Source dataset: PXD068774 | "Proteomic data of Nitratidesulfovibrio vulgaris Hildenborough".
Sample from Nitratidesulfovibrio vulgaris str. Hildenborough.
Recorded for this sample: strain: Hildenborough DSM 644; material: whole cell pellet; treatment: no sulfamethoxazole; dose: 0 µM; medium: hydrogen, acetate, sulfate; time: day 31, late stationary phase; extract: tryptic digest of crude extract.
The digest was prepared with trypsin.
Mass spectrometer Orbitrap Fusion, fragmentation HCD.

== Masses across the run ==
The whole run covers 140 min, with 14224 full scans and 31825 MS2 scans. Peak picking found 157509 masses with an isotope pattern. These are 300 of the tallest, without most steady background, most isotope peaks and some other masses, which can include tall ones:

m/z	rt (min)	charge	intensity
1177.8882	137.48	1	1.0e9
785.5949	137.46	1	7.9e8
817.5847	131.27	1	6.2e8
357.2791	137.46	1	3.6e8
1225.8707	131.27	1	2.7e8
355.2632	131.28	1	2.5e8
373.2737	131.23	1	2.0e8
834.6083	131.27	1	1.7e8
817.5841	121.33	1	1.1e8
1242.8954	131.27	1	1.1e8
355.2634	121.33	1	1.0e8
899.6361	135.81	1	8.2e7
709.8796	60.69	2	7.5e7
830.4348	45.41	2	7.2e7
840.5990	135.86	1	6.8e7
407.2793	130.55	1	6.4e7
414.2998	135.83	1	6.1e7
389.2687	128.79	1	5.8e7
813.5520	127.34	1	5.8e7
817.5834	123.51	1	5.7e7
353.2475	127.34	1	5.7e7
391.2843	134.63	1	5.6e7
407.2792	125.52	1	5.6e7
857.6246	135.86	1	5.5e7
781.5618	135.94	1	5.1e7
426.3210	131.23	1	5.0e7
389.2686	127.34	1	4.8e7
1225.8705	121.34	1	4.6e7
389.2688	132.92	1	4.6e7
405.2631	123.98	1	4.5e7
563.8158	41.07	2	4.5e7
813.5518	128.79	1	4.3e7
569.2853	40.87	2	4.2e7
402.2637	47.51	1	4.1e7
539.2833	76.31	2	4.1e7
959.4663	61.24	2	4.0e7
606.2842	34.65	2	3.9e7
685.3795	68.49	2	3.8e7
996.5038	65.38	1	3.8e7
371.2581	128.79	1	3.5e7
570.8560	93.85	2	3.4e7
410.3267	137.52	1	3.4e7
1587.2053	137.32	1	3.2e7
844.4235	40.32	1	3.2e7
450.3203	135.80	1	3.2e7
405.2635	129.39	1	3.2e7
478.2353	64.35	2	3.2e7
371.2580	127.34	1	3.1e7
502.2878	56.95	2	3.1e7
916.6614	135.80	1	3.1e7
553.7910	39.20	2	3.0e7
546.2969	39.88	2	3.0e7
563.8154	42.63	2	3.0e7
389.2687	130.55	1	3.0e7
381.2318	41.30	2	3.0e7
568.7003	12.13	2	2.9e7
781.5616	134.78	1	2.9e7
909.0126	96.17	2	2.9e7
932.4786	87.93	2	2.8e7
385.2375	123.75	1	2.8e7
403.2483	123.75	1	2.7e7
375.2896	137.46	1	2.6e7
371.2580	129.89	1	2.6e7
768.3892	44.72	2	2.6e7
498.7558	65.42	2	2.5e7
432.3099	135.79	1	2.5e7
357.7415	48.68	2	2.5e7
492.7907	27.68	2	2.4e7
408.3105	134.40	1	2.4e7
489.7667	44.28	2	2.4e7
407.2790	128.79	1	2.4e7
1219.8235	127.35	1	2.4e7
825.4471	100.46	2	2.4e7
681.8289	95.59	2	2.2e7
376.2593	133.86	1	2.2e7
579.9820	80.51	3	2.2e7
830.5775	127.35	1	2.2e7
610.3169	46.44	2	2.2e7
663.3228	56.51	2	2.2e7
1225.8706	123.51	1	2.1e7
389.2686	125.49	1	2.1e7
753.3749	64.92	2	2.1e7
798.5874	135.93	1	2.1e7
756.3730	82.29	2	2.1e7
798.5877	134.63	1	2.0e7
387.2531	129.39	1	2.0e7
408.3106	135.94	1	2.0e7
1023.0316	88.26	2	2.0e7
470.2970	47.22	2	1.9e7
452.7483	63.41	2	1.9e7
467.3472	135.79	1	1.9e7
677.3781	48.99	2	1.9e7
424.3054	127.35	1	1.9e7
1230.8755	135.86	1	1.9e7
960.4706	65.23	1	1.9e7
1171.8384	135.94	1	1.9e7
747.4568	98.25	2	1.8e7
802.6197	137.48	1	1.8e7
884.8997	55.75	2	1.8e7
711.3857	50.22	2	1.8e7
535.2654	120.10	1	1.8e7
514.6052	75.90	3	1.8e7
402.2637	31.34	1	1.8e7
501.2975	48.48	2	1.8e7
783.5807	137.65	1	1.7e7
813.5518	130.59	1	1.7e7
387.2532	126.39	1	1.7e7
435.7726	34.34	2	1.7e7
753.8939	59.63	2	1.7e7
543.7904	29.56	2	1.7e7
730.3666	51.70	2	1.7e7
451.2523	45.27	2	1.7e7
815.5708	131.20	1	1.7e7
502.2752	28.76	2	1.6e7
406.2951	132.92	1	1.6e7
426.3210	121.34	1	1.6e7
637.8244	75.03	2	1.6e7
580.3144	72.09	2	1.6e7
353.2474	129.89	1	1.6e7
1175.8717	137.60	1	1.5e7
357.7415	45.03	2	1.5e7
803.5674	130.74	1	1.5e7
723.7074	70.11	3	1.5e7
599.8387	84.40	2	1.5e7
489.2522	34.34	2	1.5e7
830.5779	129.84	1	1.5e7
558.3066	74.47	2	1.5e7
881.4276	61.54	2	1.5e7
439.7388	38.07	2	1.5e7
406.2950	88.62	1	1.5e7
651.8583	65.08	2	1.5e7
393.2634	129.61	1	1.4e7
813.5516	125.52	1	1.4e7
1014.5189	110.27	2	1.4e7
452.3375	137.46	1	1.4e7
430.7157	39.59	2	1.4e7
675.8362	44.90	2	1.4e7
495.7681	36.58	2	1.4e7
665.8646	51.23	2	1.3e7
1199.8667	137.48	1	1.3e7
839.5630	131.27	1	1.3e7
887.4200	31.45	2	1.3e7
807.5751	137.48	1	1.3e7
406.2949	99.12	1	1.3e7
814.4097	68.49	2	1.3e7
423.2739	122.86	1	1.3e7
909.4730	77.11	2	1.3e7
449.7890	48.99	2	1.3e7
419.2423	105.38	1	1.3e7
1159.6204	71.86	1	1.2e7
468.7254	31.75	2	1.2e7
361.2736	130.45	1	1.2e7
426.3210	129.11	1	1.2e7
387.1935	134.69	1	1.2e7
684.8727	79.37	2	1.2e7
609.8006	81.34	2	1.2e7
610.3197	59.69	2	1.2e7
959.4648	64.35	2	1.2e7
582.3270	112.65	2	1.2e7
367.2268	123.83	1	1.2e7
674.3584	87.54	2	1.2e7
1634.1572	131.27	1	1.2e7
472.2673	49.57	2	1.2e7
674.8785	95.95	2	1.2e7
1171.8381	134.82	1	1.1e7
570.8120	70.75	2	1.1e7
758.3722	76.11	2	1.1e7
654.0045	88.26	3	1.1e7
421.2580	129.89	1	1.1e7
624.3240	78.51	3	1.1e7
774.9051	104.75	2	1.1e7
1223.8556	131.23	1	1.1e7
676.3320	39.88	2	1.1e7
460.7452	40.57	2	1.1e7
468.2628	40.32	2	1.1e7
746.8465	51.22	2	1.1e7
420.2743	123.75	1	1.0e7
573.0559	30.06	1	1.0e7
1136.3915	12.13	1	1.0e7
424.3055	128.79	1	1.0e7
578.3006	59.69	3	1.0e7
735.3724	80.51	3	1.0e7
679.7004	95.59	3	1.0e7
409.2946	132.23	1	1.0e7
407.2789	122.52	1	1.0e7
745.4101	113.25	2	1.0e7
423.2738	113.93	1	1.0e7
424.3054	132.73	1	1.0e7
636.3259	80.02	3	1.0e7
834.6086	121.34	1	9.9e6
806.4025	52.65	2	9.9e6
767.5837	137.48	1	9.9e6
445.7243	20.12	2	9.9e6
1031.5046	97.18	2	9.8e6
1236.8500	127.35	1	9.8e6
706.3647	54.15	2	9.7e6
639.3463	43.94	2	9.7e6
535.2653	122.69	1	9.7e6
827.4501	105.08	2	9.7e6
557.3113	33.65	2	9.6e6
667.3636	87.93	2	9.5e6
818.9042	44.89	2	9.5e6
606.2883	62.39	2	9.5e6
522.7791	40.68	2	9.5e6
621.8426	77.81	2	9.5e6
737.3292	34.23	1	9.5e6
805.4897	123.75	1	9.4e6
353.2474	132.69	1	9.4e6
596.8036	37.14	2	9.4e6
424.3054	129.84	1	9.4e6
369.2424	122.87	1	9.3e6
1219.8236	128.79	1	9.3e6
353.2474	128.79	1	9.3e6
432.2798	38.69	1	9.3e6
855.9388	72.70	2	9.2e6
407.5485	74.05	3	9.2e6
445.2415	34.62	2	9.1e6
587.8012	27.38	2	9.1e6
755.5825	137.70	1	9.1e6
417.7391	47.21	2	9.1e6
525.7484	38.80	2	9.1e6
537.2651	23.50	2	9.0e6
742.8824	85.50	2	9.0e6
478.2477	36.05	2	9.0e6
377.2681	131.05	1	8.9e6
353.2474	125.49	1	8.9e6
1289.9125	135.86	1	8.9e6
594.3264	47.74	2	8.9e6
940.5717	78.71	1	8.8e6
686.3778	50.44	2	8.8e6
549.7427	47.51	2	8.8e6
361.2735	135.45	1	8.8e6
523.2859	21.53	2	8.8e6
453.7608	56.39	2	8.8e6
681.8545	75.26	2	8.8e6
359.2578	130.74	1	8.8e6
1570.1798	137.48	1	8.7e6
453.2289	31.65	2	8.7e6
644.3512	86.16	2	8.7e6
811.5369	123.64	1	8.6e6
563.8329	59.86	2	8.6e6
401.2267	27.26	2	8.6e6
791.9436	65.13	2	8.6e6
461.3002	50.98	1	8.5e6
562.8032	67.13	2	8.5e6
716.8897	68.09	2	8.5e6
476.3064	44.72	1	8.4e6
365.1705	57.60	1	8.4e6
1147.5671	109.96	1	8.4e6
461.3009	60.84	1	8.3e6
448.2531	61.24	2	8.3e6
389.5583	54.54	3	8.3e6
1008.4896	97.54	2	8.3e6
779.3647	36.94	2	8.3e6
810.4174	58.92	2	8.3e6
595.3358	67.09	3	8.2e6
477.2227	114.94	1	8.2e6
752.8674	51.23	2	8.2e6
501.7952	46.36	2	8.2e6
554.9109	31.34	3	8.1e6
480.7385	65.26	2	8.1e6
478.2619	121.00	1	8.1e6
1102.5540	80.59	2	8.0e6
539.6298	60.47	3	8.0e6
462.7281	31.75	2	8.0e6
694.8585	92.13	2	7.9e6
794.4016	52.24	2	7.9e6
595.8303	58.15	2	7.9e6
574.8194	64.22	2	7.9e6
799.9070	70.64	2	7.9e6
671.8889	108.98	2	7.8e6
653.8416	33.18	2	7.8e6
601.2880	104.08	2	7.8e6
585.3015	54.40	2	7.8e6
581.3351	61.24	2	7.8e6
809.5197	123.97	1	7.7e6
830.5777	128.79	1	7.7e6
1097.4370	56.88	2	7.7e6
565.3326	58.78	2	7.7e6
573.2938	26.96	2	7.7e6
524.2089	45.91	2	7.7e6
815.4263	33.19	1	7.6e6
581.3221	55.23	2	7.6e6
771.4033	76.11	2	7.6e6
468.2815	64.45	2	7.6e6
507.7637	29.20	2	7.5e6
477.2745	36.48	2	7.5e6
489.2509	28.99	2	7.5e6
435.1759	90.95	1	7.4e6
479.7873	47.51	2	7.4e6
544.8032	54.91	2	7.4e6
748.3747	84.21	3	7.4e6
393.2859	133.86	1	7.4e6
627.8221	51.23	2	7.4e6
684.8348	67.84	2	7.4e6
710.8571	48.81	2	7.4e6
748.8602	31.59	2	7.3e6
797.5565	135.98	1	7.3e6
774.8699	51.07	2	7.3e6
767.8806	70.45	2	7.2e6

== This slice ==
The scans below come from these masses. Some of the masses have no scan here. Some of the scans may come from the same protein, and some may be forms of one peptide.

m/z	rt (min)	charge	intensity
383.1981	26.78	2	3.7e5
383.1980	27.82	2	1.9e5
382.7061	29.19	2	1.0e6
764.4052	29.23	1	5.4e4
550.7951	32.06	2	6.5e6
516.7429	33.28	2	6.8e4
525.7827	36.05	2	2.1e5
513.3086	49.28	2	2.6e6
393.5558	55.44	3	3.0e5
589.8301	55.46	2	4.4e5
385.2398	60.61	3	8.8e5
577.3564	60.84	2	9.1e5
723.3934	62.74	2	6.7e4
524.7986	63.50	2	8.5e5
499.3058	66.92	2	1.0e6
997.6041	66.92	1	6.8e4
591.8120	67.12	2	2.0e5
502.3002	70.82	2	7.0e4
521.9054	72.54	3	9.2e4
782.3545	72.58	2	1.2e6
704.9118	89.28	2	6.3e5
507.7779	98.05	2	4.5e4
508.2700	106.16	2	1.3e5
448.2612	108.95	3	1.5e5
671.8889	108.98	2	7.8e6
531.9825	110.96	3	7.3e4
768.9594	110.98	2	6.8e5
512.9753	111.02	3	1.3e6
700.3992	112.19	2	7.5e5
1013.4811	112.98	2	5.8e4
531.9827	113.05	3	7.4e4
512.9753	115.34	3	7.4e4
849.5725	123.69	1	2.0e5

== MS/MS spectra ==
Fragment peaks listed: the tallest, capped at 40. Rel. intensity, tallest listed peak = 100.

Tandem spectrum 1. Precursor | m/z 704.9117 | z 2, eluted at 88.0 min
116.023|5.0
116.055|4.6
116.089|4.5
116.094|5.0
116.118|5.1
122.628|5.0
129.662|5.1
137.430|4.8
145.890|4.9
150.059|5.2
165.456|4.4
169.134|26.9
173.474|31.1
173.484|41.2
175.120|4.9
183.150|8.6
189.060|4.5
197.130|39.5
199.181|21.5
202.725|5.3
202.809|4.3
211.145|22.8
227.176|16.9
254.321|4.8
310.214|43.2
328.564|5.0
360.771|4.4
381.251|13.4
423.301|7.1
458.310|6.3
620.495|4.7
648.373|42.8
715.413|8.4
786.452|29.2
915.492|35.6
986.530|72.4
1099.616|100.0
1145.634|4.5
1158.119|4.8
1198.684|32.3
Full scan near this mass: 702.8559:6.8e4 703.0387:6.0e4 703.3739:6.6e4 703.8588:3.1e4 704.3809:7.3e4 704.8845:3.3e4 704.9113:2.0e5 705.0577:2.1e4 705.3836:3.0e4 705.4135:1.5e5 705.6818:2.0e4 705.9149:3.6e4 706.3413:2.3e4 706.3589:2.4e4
Annotation: 169.134: int. PV-CO, 175.120: y1, 183.150: a2, 197.130: int. PV, 211.145: b2, 310.214: b3, 381.251: int. PVLA, 423.301: b4, 458.310: y4, 648.373: y12²⁺, 715.413: y6, 786.452: y7, 915.492: y8, 986.530: y9, 1099.616: y10, 1198.684: y11
Peptide: IPVLAEAQEVIAR
Conf.: confident, 99%
From: Small ribosomal subunit protein uS4 (rpsD, Q72CF5)

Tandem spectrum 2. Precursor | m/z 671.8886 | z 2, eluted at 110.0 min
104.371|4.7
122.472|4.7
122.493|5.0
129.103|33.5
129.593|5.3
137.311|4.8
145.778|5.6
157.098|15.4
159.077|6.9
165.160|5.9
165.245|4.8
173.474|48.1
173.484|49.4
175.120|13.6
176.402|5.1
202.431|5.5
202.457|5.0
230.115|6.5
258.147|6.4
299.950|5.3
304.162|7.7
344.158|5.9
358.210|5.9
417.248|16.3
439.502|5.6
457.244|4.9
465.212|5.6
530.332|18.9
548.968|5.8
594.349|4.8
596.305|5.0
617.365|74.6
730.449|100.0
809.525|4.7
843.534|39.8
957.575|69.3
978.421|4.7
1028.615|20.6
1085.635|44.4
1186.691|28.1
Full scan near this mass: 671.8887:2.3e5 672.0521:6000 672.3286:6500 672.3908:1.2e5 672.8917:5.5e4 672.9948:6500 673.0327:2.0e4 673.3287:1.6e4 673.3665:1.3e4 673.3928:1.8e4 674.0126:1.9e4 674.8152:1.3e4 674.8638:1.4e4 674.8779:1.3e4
Annotation: 129.103: a2, 157.098: b2, 159.077: int. TG, 175.120: y1, 230.115: int. TGA, 258.147: b3, 304.162: y2, 344.158: int. TGAN, 417.248: y3, 530.332: y4, 596.305: b7-NH3, 617.365: y5, 730.449: y6, 843.534: y7, 957.575: y8, 1028.615: y9, 1085.635: y10, 1186.691: y11
Peptide: GVTGANLLSLLER
Conf.: confident, 99%
From: Small ribosomal subunit protein uS4 (rpsD, Q72CF5)

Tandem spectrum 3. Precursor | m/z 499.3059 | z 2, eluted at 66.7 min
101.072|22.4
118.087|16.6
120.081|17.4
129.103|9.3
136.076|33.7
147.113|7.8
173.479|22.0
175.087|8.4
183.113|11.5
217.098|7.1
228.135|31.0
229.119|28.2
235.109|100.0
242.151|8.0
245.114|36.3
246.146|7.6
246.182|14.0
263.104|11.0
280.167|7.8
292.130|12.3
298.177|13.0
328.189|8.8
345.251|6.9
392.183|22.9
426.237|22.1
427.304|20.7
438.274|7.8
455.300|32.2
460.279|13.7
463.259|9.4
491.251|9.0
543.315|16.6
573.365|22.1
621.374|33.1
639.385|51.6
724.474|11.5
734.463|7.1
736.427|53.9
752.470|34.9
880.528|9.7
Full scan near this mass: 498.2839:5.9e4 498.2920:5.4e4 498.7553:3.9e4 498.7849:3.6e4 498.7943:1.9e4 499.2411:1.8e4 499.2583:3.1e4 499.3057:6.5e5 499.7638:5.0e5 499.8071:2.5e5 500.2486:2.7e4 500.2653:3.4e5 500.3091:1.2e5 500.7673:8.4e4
Annotation: 101.072: Imm-Q, 118.087: y1, 228.135: y2-H2O, 229.119: y2-NH3, 246.146: y2, 280.167: int. IPS-H2O, 298.177: int. IPS, 426.237: int. PSLQ, 427.304: a4, 438.274: b4-NH3, 455.300: b4, 543.315: y5, 621.374: b6-H2O, 639.385: b6, 724.474: a7, 734.463: b7-H2O, 752.470: b7, 880.528: b8
Peptide: KVNIPSLQV
Conf.: confident, 99%
From: Small ribosomal subunit protein uS4 (rpsD, Q72CF5)

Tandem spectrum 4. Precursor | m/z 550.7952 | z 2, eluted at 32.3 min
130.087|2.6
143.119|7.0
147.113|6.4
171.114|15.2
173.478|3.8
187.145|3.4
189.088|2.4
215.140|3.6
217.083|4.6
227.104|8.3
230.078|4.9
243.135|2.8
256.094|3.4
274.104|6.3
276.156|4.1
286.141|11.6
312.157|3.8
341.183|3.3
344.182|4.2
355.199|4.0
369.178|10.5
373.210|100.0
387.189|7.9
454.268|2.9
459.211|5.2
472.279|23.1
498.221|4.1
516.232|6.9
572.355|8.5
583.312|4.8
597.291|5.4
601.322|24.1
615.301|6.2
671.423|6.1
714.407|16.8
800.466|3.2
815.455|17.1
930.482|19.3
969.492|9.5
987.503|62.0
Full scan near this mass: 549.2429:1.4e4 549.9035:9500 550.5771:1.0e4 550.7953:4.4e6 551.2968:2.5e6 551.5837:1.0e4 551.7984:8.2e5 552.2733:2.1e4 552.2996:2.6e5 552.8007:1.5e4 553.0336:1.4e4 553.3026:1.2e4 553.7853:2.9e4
Annotation: 130.087: y1-NH3, 143.119: a2, 147.113: y1, 171.114: b2, 187.145: int. TI-CO, 189.088: int. DT-CO, 215.140: int. TI, 217.083: int. DT, 227.104: int. PE, 243.135: int. IE, 256.094: int. GDT-H2O, 274.104: int. GDT, 276.156: y2, 286.141: b3, 344.182: int. TIE, 355.199: y3-H2O, 369.178: b4-H2O, 373.210: y3, 387.189: b4, 454.268: y4-H2O, 459.211: int. DTIE, 472.279: y4, 583.312: y5-H2O, 601.322: y5, 714.407: y6, 815.455: y7, 930.482: y8, 969.492: y9-H2O, 987.503: y9
Peptide: IGDTIEVPEK
Conf.: confident, 99%
From: Small ribosomal subunit protein uS4 (rpsD, Q72CF5)

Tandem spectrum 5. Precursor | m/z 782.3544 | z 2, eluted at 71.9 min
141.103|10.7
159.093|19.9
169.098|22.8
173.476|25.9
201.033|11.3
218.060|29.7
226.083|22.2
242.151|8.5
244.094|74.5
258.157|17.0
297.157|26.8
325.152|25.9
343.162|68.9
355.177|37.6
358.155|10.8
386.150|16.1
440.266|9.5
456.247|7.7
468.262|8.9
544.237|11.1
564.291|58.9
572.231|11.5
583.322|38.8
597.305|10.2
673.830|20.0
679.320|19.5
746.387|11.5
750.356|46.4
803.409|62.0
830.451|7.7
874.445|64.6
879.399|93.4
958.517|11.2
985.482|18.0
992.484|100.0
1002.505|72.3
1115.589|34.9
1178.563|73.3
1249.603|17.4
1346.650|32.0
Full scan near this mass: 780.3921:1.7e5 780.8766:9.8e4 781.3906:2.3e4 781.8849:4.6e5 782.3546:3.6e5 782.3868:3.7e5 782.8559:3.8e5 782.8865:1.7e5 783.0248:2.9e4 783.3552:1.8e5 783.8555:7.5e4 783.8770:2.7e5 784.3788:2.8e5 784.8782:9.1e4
Annotation: 141.103: int. PA-CO, 159.093: Imm-W, 169.098: int. PA, 218.060: b2, 244.094: int. ADG, 355.177: int. PAW, 358.155: a4, 386.150: b4, 468.262: int. PAWL, 544.237: a5, 564.291: y5, 572.231: b5, 597.305: int. PAWLE, 673.830: y12²⁺, 679.320: y6, 750.356: y7, 879.399: y8, 992.484: y9, 1178.563: y10, 1249.603: y11, 1346.650: y12
Peptide: GC[+57.0215]PAWLEADGANFR
Conf.: confident, 99%
From: Small ribosomal subunit protein uS4 (rpsD, Q72CF5)

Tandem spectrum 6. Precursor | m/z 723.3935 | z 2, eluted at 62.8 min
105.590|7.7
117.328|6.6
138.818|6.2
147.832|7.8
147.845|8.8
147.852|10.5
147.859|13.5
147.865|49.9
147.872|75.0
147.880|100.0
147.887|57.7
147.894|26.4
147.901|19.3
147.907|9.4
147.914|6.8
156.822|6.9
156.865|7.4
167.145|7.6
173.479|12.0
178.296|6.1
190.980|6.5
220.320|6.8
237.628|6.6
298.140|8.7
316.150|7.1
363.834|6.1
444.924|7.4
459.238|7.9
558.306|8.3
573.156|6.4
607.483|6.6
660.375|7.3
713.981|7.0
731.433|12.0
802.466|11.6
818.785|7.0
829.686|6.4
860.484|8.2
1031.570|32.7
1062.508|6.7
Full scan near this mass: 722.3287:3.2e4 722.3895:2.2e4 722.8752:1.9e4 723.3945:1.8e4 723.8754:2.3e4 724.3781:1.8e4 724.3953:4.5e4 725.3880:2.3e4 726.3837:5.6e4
Annotation: 298.140: b3-H2O, 316.150: b3, 731.433: y7, 802.466: y8, 1031.570: y10
Peptide: VDTVTQAVAVVGMR
Conf.: fairly confident, 90%
From: HDIG domain protein (DVU_3021, Q726T5)

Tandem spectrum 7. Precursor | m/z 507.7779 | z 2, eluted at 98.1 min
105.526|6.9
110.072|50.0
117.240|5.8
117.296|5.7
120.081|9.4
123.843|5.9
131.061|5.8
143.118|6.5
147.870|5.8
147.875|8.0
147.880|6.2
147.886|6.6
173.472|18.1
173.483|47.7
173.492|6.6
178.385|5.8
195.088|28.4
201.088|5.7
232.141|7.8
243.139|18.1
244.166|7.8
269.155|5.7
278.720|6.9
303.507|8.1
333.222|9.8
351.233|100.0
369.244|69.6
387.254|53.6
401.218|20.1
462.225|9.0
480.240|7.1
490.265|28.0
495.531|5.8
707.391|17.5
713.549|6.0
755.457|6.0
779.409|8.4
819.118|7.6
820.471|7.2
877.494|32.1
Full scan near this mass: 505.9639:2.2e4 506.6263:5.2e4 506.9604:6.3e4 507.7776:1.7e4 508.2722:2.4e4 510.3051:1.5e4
Annotation: 110.072: Imm-H, 120.081: Imm-F, 195.088: b2, 232.141: y2, 707.391: y6, 820.471: y7, 877.494: y8
Peptide: HGIFTLNGR
Conf.: confident, 99%
From: Small ribosomal subunit protein uS4 (rpsD, Q72CF5)

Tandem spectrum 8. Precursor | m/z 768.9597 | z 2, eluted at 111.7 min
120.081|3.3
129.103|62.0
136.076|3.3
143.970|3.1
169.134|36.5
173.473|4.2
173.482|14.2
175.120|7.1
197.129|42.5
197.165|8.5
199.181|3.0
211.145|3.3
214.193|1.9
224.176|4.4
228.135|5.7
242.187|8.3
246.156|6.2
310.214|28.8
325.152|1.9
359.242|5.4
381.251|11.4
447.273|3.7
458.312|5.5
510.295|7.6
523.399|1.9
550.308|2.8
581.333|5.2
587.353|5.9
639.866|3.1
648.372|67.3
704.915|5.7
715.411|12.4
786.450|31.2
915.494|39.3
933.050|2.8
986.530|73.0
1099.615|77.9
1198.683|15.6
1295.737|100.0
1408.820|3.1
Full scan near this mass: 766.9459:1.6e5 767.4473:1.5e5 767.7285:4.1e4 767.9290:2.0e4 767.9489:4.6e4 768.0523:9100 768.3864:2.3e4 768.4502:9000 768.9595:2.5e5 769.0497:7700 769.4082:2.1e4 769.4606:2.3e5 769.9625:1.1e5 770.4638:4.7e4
Compared with scan 1, this peptide measures about 128.10 Da heavier. Shared peaks include that scan's y4, y6, y7, y8, y9, y10, y11 and y12²⁺.
Annotation: 169.134: int. PV-CO, 175.120: y1, 197.129: int. PV, 211.145: int. IP, 214.193: a2, 224.176: b2-H2O, 242.187: b2, 246.156: y2, 310.214: int. IPV, 359.242: y3, 381.251: int. PVLA, 458.312: y4, 510.295: int. PVLAE, 550.308: y10²⁺, 581.333: b11-NH3²⁺, 587.353: y5, 648.372: y12²⁺, 704.915: y13²⁺, 715.411: y6, 786.450: y7, 915.494: y8, 986.530: y9, 1099.615: y10, 1198.683: y11, 1295.737: y12, 1408.820: y13
Peptide: KIPVLAEAQEVIAR
Conf.: confident, 99%
From: Small ribosomal subunit protein uS4 (rpsD, Q72CF5)

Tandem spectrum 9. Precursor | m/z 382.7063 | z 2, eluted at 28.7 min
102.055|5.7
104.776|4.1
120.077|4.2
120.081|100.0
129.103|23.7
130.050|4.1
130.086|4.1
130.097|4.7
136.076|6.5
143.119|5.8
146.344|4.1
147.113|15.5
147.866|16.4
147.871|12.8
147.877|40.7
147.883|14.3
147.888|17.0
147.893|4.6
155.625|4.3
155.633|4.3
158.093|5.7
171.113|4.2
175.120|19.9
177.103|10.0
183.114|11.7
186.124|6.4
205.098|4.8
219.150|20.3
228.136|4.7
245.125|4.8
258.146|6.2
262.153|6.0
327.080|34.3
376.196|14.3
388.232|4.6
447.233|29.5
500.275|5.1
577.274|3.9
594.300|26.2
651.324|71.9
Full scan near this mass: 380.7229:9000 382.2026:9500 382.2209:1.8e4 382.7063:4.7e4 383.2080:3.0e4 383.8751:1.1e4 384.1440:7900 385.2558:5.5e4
Annotation: 120.081: Imm-F, 143.119: a2, 158.093: y1-NH3, 171.113: b2, 175.120: y1, 177.103: int. GF-CO, 205.098: int. GF, 245.125: y2-NH3, 262.153: y2, 376.196: y3, 447.233: y4, 577.274: y5-NH3, 594.300: y5, 651.324: y6
Peptide: LGFANSR
Conf.: confident, 99%
From: Small ribosomal subunit protein uS4 (rpsD, Q72CF5)

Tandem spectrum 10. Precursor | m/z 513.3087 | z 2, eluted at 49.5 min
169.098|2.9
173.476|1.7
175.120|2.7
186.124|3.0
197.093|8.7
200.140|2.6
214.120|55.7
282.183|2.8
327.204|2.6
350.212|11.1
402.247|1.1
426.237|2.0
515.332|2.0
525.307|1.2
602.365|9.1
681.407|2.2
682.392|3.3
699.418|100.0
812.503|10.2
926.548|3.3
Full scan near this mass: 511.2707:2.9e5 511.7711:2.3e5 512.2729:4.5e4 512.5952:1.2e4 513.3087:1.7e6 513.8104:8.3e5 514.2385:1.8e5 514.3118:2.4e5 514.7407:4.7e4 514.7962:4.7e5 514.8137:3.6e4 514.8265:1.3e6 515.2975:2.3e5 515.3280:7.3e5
Annotation: 175.120: y1, 186.124: a2, 197.093: b2-NH3, 214.120: b2, 327.204: b3, 350.212: y6²⁺, 402.247: y3, 426.237: int. PSLQ, 515.332: y4, 525.307: int. PSLQV, 602.365: y5, 681.407: y6-H2O, 682.392: y6-NH3, 699.418: y6, 812.503: y7, 926.548: y8
Peptide: VNIPSLQVR
Conf.: confident, 99%
From: Small ribosomal subunit protein uS4 (rpsD, Q72CF5)

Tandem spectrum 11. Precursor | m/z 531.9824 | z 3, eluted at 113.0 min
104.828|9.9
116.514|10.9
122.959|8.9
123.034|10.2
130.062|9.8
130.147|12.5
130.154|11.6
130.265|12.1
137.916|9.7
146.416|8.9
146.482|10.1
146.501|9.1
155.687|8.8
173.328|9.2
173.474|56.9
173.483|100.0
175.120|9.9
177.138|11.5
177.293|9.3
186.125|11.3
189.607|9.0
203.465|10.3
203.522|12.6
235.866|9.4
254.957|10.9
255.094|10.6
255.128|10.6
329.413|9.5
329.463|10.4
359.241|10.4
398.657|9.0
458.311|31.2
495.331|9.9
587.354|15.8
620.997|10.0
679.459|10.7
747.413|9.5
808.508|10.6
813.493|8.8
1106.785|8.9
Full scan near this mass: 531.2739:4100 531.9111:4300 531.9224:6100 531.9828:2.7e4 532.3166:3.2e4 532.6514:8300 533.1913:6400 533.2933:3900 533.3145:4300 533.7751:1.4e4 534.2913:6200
Against scan 8, this peptide measures about 57.02 Da heavier. The peaks in common include that scan's y1, y3, y4 and y5.
Annotation: 175.120: y1, 186.125: b1, 359.241: y3, 458.311: y4, 495.331: b4, 587.354: y5, 679.459: b6
Peptide: [+57.0215]-KIPVLAEAQEVIAR
Conf.: leaning, 65%
Could also be: K[+57.0215]IPVLAEAQEVIAR [doubtful, 20%]; anything else [doubtful, 15%]
From: Small ribosomal subunit protein uS4 (rpsD, Q72CF5)

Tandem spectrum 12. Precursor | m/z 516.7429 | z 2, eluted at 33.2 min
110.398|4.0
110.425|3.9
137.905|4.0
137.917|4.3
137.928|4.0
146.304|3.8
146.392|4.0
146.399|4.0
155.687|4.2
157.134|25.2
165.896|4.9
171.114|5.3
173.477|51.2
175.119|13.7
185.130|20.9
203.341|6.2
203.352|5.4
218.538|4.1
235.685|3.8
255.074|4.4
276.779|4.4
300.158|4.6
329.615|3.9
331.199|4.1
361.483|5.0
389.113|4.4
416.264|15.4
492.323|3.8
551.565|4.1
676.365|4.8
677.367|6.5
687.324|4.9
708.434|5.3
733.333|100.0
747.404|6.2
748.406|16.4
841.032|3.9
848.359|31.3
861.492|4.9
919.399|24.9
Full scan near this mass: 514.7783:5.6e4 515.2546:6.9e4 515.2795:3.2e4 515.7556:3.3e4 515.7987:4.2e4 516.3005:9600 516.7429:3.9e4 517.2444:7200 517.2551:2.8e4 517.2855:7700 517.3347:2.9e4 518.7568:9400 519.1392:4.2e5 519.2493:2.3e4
Annotation: 157.134: a2, 175.119: y1, 185.130: b2, 300.158: b3, 733.333: y6, 848.359: y7, 919.399: y8
Peptide: LADPDC[+57.0215]SVR
Conf.: confident, 98%
From: HDIG domain protein (DVU_3021, Q726T5)

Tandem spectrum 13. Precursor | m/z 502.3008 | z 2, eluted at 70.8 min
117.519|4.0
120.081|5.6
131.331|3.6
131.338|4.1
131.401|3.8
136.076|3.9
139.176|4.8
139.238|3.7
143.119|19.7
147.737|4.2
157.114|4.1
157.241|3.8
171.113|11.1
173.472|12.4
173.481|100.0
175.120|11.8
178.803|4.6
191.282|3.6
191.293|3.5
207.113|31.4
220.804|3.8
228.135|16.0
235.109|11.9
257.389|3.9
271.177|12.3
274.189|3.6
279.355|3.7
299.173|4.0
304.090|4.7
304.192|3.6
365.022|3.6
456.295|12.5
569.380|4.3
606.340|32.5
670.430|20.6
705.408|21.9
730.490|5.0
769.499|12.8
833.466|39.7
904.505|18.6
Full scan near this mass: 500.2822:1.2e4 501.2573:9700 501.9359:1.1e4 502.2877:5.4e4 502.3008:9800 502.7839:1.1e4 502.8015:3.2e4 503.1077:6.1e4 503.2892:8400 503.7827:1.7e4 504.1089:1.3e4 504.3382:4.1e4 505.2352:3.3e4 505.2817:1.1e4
Annotation: 120.081: Imm-F, 175.120: y1, 207.113: a2, 235.109: b2, 271.177: y2-NH3, 456.295: y4, 569.380: y5, 670.430: y6, 769.499: y7
Peptide: SFVTLPALR
Conf.: confident, 99%
From: Cobalamin synthesis protein, P47K (Dvul_0508, A0A0H3A674)
Likely co-fragmented peptide: VAGAVGFNLR (2+), giving 171.113: b2, 228.135: b3, 299.173: b4, 606.340: y5, 705.408: y6, 833.466: y8, 904.505: y9

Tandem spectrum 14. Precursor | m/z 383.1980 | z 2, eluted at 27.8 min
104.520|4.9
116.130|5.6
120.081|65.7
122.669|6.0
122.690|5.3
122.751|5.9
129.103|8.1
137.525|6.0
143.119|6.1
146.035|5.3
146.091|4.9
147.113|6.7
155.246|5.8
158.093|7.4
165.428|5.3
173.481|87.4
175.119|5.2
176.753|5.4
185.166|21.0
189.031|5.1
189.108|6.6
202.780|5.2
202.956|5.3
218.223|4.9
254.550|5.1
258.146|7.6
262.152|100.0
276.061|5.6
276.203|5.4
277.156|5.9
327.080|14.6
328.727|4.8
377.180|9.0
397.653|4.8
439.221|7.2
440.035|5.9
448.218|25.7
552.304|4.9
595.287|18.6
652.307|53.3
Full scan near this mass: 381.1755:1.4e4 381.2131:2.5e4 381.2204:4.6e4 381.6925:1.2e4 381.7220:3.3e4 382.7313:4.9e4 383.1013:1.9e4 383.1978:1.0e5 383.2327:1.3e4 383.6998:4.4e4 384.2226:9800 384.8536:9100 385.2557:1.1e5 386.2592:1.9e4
Against scan 9, the neutral mass is about 0.98 Da heavier. Shared peaks include that scan's y1 and y2. Shifted by that mass: scan 9's y3 to 377.180, y4 to 448.218, y5 to 595.287, y6 to 652.307.
Annotation: 120.081: Imm-F, 143.119: a2, 158.093: y1-NH3, 175.119: y1, 262.152: y2, 377.180: y3, 448.218: y4, 595.287: y5, 652.307: y6
Peptide: LGFAN[+0.9840]SR
Conf.: confident, 99%
From: Small ribosomal subunit protein uS4 (rpsD, Q72CF5)

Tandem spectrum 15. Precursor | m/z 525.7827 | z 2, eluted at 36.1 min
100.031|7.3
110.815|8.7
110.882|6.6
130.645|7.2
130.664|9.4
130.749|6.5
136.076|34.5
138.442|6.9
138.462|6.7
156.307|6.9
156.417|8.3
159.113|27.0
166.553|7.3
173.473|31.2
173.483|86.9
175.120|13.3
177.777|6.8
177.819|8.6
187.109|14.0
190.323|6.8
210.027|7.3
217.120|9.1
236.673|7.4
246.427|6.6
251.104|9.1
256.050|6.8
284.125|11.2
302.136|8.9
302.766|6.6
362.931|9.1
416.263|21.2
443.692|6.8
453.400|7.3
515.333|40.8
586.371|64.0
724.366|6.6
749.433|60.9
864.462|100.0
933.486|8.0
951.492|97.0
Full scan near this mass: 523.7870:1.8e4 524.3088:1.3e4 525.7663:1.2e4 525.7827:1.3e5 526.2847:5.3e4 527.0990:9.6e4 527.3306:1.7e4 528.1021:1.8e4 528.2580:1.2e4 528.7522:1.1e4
Annotation: 136.076: Imm-Y, 159.113: a2, 175.120: y1, 187.109: b2, 284.125: b3-H2O, 302.136: b3, 416.263: y3, 515.333: y4, 586.371: y5, 749.433: y6, 864.462: y7, 933.486: y8-H2O, 951.492: y8
Peptide: VSDYAVQLR
Conf.: confident, 99%
From: Small ribosomal subunit protein uS4 (rpsD, Q72CF5)

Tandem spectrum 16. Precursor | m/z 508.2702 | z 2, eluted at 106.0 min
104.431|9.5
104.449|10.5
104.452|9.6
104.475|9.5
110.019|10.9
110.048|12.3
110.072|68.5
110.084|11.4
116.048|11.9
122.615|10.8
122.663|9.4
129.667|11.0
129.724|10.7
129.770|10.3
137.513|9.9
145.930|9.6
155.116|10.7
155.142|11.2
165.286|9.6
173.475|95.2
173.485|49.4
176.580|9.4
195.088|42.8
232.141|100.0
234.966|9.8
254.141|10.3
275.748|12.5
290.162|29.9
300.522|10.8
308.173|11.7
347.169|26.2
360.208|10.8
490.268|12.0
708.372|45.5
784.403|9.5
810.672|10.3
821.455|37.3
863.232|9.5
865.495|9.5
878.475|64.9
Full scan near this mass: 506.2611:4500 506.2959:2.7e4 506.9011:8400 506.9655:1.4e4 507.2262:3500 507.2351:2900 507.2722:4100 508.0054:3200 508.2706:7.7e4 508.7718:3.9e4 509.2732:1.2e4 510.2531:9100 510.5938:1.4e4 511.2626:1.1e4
Against scan 7, this peptide measures about 0.98 Da heavier. The peaks in common include scan 7's b2 and y2. Shifted by that mass: scan 7's y6 to 708.372, y7 to 821.455, y8 to 878.475.
Annotation: 110.072: Imm-H, 195.088: b2, 232.141: y2, 290.162: b3-H2O, 308.173: b3, 347.169: y3, 708.372: y6, 784.403: b7, 821.455: y7, 878.475: y8
Peptide: HGIFTLN[+0.9840]GR
Conf.: confident, 99%
From: Small ribosomal subunit protein uS4 (rpsD, Q72CF5)

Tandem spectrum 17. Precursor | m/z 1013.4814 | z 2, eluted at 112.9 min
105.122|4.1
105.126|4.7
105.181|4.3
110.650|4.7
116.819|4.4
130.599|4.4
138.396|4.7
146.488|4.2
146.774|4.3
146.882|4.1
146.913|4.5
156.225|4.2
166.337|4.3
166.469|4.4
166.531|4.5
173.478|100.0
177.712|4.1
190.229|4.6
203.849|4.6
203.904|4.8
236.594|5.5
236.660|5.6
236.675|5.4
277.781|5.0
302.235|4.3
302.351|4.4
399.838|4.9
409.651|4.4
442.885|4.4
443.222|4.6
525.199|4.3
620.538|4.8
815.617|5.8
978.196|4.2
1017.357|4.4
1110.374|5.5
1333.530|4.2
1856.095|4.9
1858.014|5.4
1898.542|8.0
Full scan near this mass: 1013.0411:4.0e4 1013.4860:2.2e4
Annotation: no ion series assigned
Peptide: unknown

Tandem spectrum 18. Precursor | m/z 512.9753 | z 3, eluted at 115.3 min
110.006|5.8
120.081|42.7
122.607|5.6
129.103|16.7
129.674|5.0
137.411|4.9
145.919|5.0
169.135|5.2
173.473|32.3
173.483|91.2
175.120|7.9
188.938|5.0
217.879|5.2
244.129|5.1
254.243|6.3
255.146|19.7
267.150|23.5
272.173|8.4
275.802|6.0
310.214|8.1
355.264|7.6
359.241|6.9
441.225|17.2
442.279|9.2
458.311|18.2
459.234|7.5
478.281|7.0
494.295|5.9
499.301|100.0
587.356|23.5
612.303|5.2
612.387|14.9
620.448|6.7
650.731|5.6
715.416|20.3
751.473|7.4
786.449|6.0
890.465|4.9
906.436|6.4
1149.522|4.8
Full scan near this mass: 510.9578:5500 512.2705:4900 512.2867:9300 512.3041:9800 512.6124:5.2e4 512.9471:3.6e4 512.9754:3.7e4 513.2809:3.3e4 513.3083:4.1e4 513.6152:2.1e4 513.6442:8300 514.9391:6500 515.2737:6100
The same neutral mass as scan 8, at another charge, but 4 min later. Shared peaks include that scan's y1, y3, y4, y5, y6 and y7.
Annotation: 175.120: y1, 359.241: y3, 458.311: y4, 587.356: y5, 715.416: y6, 751.473: b7, 786.449: y7
Peptide: KIPVLAEAQEVIAR
Conf.: fairly confident, 90%
From: Small ribosomal subunit protein uS4 (rpsD, Q72CF5)

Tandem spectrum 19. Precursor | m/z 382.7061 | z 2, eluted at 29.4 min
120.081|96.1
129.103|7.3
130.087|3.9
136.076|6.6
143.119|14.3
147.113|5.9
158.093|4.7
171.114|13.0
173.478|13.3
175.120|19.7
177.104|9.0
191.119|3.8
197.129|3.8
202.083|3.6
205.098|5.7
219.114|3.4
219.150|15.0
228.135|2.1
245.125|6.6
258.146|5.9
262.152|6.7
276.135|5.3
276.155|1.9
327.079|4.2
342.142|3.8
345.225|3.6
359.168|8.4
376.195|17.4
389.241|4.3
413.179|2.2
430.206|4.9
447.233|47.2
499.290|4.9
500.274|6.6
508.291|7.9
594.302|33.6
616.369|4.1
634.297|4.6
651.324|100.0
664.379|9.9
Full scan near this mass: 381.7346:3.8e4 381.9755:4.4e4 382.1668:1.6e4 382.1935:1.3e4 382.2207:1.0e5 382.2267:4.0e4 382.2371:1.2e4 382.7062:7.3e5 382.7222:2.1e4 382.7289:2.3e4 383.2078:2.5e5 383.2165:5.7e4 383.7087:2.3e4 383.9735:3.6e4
The same precursor as scan 9. The peaks in common include scan 9's b2, y1, y2, y3, y4, y5 and y6.
Annotation: 120.081: Imm-F, 143.119: a2, 158.093: y1-NH3, 171.114: b2, 175.120: y1, 177.104: int. GF-CO, 191.119: int. FA-CO, 202.083: int. NS, 205.098: int. GF, 219.114: int. FA, 245.125: y2-NH3, 262.152: y2, 276.135: int. GFA, 359.168: y3-NH3, 376.195: y3, 430.206: y4-NH3, 447.233: y4, 594.302: y5, 634.297: y6-NH3, 651.324: y6
Peptide: LGFANSR
Conf.: confident, 99%
From: Small ribosomal subunit protein uS4 (rpsD, Q72CF5)

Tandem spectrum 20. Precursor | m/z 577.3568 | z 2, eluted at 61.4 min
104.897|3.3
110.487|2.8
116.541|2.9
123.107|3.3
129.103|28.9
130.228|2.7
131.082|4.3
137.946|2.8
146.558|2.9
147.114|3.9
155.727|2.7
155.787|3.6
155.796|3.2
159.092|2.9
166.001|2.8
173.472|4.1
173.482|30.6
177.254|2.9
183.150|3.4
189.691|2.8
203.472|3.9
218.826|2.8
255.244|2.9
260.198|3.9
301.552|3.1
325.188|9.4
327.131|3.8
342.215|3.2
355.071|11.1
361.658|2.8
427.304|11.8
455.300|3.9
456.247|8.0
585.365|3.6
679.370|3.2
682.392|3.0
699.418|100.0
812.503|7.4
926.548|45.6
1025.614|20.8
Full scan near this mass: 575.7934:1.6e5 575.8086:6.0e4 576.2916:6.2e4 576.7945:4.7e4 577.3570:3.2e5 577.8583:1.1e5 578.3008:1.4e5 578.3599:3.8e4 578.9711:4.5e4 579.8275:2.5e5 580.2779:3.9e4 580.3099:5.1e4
Compared with scan 10, the neutral mass is about 128.10 Da heavier. Recurring here: scan 10's y6, y7 and y8. Moved by the same mass: scan 10's b2 to 342.215 (b3 here), b3 to 455.300 (b4 here).
Annotation: 325.188: b3-NH3, 342.215: b3, 427.304: a4, 455.300: b4, 682.392: y6-NH3, 699.418: y6, 812.503: y7, 926.548: y8, 1025.614: y9
Peptide: KVNIPSLQVR
Conf.: fairly confident, 90%
From: Small ribosomal subunit protein uS4 (rpsD, Q72CF5)

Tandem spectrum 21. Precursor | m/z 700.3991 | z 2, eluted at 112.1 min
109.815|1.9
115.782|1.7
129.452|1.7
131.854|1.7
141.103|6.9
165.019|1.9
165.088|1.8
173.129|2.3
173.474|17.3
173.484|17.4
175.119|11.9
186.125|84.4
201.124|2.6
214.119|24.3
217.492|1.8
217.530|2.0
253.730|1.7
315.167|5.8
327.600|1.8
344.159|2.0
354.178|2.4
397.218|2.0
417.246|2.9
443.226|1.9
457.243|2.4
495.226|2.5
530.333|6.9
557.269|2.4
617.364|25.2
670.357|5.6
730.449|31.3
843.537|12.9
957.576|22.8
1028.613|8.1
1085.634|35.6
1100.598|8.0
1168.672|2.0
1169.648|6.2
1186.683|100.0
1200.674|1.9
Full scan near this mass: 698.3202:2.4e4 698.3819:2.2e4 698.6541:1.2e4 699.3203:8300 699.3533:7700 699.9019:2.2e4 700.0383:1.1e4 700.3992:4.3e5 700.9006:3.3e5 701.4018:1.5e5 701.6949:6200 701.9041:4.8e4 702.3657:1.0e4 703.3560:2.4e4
Relative to scan 2, this peptide measures about 57.02 Da heavier. Shared peaks include that scan's y4, y5, y6, y7, y8, y9, y10 and y11. Shifted by that mass: that scan's b2 to 214.119, b3 to 315.167.
Annotation: 173.129: int. VT-CO, 175.119: y1, 186.125: a2, 201.124: int. VT, 214.119: b2, 315.167: b3, 344.159: int. TGAN, 354.178: b4-H2O, 417.246: y3, 443.226: b5, 530.333: y4, 557.269: b6, 617.364: y5, 670.357: b7, 730.449: y6, 843.537: y7, 957.576: y8, 1028.613: y9, 1085.634: y10, 1168.672: y11-H2O, 1169.648: y11-NH3, 1186.683: y11
Peptide: [+57.0215]-GVTGANLLSLLER
Conf.: leaning, 70%
Could also be: anything else [doubtful, 30%]
From: Small ribosomal subunit protein uS4 (rpsD, Q72CF5), if the peptide is right

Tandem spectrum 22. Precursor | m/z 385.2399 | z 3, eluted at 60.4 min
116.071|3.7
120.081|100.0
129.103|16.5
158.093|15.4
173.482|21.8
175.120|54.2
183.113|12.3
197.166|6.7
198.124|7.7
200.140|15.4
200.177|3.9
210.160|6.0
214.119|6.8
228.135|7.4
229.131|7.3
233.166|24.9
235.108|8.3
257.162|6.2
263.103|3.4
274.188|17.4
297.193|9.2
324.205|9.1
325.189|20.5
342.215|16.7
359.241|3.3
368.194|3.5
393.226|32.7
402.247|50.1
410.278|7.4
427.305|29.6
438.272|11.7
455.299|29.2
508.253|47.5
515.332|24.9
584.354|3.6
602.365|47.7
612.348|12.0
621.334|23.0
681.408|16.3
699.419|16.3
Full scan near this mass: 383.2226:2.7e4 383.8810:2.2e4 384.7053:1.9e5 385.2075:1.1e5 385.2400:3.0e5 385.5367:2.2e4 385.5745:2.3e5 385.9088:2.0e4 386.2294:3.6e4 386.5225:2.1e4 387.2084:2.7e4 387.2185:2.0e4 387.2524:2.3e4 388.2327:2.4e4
Same neutral mass as scan 20, at another charge. Recurring here: that scan's b3, b4 and y6.
Annotation: 158.093: y1-NH3, 175.120: y1, 200.140: int. NI-CO, 200.177: a2, 210.160: b2-H2O, 214.119: int. VN, 228.135: int. NI, 257.162: y2-NH3, 274.188: y2, 324.205: b3-H2O, 325.189: b3-NH3, 342.215: b3, 402.247: y3, 427.305: a4, 438.272: b4-NH3, 455.299: b4, 515.332: y4, 584.354: y5-H2O, 602.365: y5, 681.408: y6-H2O, 699.419: y6
Peptide: KVNIPSLQVR
Conf.: confident, 99%
From: Small ribosomal subunit protein uS4 (rpsD, Q72CF5)

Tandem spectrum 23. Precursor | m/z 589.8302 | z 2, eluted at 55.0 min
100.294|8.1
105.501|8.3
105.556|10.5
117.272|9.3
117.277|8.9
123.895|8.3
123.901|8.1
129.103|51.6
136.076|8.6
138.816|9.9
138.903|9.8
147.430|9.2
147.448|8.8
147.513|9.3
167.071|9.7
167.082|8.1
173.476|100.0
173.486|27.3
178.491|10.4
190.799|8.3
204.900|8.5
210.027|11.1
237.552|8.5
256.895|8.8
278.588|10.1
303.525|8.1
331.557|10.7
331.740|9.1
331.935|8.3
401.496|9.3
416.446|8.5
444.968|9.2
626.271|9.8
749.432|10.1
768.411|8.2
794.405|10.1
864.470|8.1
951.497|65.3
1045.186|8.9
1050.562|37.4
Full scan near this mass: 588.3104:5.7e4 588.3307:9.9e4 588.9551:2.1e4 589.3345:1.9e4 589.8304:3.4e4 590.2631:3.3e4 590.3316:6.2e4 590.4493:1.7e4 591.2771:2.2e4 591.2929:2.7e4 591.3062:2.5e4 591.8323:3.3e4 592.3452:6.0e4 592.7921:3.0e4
Relative to scan 15, this peptide measures about 128.10 Da heavier. Shared peaks include scan 15's y6, y7 and y8.
Annotation: 136.076: Imm-Y, 749.432: y6, 864.470: y7, 951.497: y8, 1050.562: y9
Peptide: KVSDYAVQLR
Conf.: fairly confident, 90%
From: Small ribosomal subunit protein uS4 (rpsD, Q72CF5)

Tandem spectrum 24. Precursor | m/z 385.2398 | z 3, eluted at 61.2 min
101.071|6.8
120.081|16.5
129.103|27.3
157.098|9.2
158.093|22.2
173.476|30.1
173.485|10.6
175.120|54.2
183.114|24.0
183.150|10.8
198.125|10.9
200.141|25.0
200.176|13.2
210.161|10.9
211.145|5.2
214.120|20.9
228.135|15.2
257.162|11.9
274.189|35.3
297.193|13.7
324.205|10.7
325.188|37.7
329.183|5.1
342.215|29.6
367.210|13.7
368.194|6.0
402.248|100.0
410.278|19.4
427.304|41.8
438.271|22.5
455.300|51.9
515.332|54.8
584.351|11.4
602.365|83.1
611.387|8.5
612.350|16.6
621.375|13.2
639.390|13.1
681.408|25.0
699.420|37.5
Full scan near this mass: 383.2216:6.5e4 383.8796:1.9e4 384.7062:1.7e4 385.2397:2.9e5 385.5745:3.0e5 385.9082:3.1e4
The same precursor as scan 22. Recurring here: scan 22's b3, b4, y1, y2, y3, y4, y5 and y6.
Annotation: 101.071: Imm-Q, 158.093: y1-NH3, 175.120: y1, 200.141: int. NI-CO, 200.176: a2, 210.161: b2-H2O, 211.145: b2-NH3, 214.120: int. VN, 228.135: int. NI, 257.162: y2-NH3, 274.189: y2, 324.205: b3-H2O, 325.188: b3-NH3, 329.183: int. SLQ, 342.215: b3, 402.248: y3, 427.304: a4, 438.271: b4-NH3, 455.300: b4, 515.332: y4, 584.351: y5-H2O, 602.365: y5, 611.387: a6, 621.375: b6-H2O, 639.390: b6, 681.408: y6-H2O, 699.420: y6
Peptide: KVNIPSLQVR
Conf.: confident, 99%
From: Small ribosomal subunit protein uS4 (rpsD, Q72CF5)

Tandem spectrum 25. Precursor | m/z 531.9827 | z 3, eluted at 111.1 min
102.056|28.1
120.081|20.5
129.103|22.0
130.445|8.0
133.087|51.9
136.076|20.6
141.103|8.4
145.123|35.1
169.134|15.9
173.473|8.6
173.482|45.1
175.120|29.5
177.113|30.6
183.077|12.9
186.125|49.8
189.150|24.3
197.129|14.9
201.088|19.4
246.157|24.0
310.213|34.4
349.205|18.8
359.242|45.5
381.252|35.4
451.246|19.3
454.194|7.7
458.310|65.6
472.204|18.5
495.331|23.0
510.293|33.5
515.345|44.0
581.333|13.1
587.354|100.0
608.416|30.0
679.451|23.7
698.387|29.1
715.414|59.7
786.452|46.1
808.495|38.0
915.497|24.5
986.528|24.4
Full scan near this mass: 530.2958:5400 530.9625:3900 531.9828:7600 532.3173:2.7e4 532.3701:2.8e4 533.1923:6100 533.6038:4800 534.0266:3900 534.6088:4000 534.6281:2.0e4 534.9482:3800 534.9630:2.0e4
Against scan 8, this peptide measures about 57.02 Da heavier. Shared peaks include scan 8's y2, y3, y4, y5, y6, y7, y8 and y9.
Annotation: 102.056: Imm-E, 141.103: b2-H2O²⁺, 169.134: int. PV-CO, 175.120: y1, 183.077: int. AE-H2O, 186.125: b1, 197.129: int. PV, 201.088: int. AE, 246.157: y2, 310.213: int. IPV, 349.205: y6-H2O²⁺, 359.242: y3, 381.252: int. PVLA, 458.310: y4, 495.331: b4, 510.293: int. PVLAE, 581.333: int. PVLAEA, 587.354: y5, 608.416: b5, 679.451: b6, 698.387: y6-NH3, 715.414: y6, 786.452: y7, 808.495: b7, 915.497: y8, 986.528: y9
Peptide: [+57.0215]-KIPVLAEAQEVIAR
Conf.: leaning, 75%
Could also be: K[+57.0215]IPVLAEAQEVIAR [doubtful, 10%]; anything else [doubtful, 15%]
From: Small ribosomal subunit protein uS4 (rpsD, Q72CF5)

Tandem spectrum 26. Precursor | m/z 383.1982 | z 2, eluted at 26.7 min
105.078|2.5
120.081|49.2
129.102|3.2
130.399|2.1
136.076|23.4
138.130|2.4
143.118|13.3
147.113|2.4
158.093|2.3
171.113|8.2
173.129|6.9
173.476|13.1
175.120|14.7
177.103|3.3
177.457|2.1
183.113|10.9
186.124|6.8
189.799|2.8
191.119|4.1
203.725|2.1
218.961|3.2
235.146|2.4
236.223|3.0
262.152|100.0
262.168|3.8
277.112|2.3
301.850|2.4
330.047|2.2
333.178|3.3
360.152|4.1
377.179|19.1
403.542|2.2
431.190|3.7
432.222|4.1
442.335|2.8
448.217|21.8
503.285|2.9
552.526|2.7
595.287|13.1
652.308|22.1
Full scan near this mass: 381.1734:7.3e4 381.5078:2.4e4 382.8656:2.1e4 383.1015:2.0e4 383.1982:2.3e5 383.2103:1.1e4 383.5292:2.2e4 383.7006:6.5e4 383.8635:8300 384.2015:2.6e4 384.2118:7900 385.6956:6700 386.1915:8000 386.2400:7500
The same precursor as scan 14. Shared peaks include that scan's y1, y2, y3, y4, y5 and y6.
Annotation: 120.081: Imm-F, 143.118: a2, 158.093: y1-NH3, 171.113: b2, 175.120: y1, 262.152: y2, 360.152: y3-NH3, 377.179: y3, 431.190: y4-NH3, 448.217: y4, 595.287: y5, 652.308: y6
Peptide: LGFAN[+0.9840]SR
Conf.: confident, 99%
From: Small ribosomal subunit protein uS4 (rpsD, Q72CF5)

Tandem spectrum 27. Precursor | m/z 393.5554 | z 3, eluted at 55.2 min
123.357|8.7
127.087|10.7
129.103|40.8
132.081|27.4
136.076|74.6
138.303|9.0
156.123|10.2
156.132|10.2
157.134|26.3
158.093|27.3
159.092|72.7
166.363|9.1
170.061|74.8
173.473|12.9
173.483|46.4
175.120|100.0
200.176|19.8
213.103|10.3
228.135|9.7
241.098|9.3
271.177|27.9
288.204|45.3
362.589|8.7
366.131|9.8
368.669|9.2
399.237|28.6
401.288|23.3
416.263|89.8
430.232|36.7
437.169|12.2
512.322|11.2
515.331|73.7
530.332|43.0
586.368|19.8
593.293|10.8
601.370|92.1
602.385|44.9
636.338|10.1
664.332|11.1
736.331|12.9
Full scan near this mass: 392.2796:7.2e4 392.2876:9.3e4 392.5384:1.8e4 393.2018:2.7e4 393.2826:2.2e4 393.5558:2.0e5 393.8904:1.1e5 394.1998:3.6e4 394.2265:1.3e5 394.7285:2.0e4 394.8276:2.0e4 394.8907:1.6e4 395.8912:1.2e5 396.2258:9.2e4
Compared with scan 15, the neutral mass is about 128.09 Da heavier. Shared peaks include scan 15's y1, y3, y4 and y5. Shifted by that mass: that scan's b3 to 430.232 (b4 here).
Annotation: 136.076: Imm-Y, 158.093: y1-NH3, 175.120: y1, 200.176: a2, 228.135: int. VQ, 271.177: y2-NH3, 288.204: y2, 366.131: int. SDY, 399.237: y3-NH3, 416.263: y3, 430.232: b4, 437.169: int. SDYA, 515.331: y4, 586.368: y5, 593.293: b5, 636.338: a6, 664.332: b6
Peptide: KVSDYAVQLR
Conf.: confident, 99%
From: Small ribosomal subunit protein uS4 (rpsD, Q72CF5)

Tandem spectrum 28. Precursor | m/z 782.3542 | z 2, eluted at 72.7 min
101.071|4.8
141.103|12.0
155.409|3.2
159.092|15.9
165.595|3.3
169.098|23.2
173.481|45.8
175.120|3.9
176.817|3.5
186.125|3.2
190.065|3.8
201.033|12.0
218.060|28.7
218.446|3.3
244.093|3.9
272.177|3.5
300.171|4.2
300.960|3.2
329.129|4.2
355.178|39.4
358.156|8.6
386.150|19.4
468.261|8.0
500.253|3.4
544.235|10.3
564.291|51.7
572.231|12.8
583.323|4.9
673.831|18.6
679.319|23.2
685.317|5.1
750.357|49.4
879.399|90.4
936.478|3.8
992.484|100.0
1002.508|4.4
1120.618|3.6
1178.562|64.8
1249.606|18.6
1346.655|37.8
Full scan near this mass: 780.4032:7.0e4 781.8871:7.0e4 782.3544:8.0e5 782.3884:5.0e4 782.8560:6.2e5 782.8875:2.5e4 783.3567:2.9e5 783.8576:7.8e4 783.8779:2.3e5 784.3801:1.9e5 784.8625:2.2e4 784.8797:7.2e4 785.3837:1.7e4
Same precursor as scan 5. The peaks in common include scan 5's y6, y7, y8, y9, y10, y11, y12 and y12²⁺.
Annotation: 141.103: int. PA-CO, 159.092: Imm-W, 169.098: int. PA, 175.120: y1, 190.065: a2, 218.060: b2, 244.093: int. ADG, 272.177: int. WL-CO, 300.171: int. WL, 329.129: int. C[+57.0215]PA, 355.178: int. PAW, 358.156: a4, 386.150: b4, 468.261: int. PAWL, 500.253: int. AWLE, 544.235: a5, 564.291: y5, 572.231: b5, 673.831: y12²⁺, 679.319: y6, 685.317: b6, 750.357: y7, 879.399: y8, 992.484: y9, 1178.562: y10, 1249.606: y11, 1346.655: y12
Peptide: GC[+57.0215]PAWLEADGANFR
Conf.: confident, 99%
From: Small ribosomal subunit protein uS4 (rpsD, Q72CF5)

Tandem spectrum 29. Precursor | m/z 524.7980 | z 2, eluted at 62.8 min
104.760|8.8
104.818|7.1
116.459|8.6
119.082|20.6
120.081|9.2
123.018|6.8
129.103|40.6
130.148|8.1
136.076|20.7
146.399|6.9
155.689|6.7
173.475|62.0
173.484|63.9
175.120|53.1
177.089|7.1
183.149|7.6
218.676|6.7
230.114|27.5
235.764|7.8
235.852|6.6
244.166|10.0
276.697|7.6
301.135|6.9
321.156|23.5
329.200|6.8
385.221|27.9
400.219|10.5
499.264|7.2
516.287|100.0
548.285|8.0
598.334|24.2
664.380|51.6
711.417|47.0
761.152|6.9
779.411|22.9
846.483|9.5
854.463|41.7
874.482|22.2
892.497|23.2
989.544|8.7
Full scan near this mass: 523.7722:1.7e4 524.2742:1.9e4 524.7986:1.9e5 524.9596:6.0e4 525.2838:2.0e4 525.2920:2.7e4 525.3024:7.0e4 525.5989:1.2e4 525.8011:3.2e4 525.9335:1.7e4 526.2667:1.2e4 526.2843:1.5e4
Annotation: 136.076: Imm-Y, 175.120: y1, 321.156: y2-NH3, 385.221: b3, 499.264: b4, 516.287: p-NH3²⁺, 598.334: b5, 664.380: y5, 711.417: b6, 779.411: y6, 846.483: a7, 874.482: b7, 892.497: y7
Peptide: RLDNVIYR
Conf.: confident, 99%
From: Small ribosomal subunit protein uS4 (rpsD, Q72CF5)

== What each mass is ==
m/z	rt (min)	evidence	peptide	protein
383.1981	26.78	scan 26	LGFAN[+0.9840]SR	rpsD
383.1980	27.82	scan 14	LGFAN[+0.9840]SR	rpsD
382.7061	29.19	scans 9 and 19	LGFANSR	rpsD
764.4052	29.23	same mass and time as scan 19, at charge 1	LGFANSR	rpsD
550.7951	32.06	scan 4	IGDTIEVPEK	rpsD
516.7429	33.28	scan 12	LADPDC[+57.0215]SVR	HDIG domain protein (Q726T5)
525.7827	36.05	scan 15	VSDYAVQLR	rpsD
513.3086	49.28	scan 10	VNIPSLQVR	rpsD
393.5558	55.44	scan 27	KVSDYAVQLR	rpsD
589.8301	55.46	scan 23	KVSDYAVQLR	rpsD
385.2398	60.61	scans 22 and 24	KVNIPSLQVR	rpsD
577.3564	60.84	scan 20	KVNIPSLQVR	rpsD
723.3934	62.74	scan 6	VDTVTQAVAVVGMR	HDIG domain protein (Q726T5)
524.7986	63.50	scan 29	RLDNVIYR	rpsD
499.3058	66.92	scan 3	KVNIPSLQV	rpsD
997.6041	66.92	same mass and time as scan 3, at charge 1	KVNIPSLQV	rpsD
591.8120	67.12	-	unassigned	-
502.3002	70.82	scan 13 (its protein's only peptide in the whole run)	SFVTLPALR	Cobalamin synthesis protein, P47K (A0A0H3A674) (rests on one peptide)
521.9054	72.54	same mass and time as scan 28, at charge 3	GC[+57.0215]PAWLEADGANFR	rpsD
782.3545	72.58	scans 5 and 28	GC[+57.0215]PAWLEADGANFR	rpsD
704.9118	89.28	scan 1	IPVLAEAQEVIAR	rpsD
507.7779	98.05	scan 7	HGIFTLNGR	rpsD
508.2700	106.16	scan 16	HGIFTLN[+0.9840]GR	rpsD
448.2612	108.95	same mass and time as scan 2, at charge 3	GVTGANLLSLLER	rpsD
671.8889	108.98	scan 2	GVTGANLLSLLER	rpsD
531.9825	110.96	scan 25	[+57.0215]-KIPVLAEAQEVIAR (site uncertain)	rpsD
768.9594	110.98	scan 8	KIPVLAEAQEVIAR	rpsD
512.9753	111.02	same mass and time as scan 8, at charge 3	KIPVLAEAQEVIAR	rpsD
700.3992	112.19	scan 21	[+57.0215]-GVTGANLLSLLER (uncertain)	rpsD, if the peptide is right
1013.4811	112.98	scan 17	unassigned	-
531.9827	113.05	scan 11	[+57.0215]-KIPVLAEAQEVIAR (site uncertain)	rpsD
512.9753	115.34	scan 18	KIPVLAEAQEVIAR	rpsD
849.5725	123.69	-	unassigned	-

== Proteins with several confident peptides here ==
- Scans 1, 2, 3, 4, 5, 7, 8, 9, 10, 11, 14, 15, 16, 18, 19, 20, 22, 23, 24, 25, 26, 27, 28 and 29: 13 peptides of Small ribosomal subunit protein uS4 (rpsD, Q72CF5). These scans cover residues 49-58, 86-113, 122-150, 153-166 and 168-181 of its 208 residues. Scan 21 may belong here too.
- Scans 6 and 12: 2 peptides of HDIG domain protein (DVU_3021, Q726T5). These scans cover residues 202-210 and 241-254 of its 456 residues.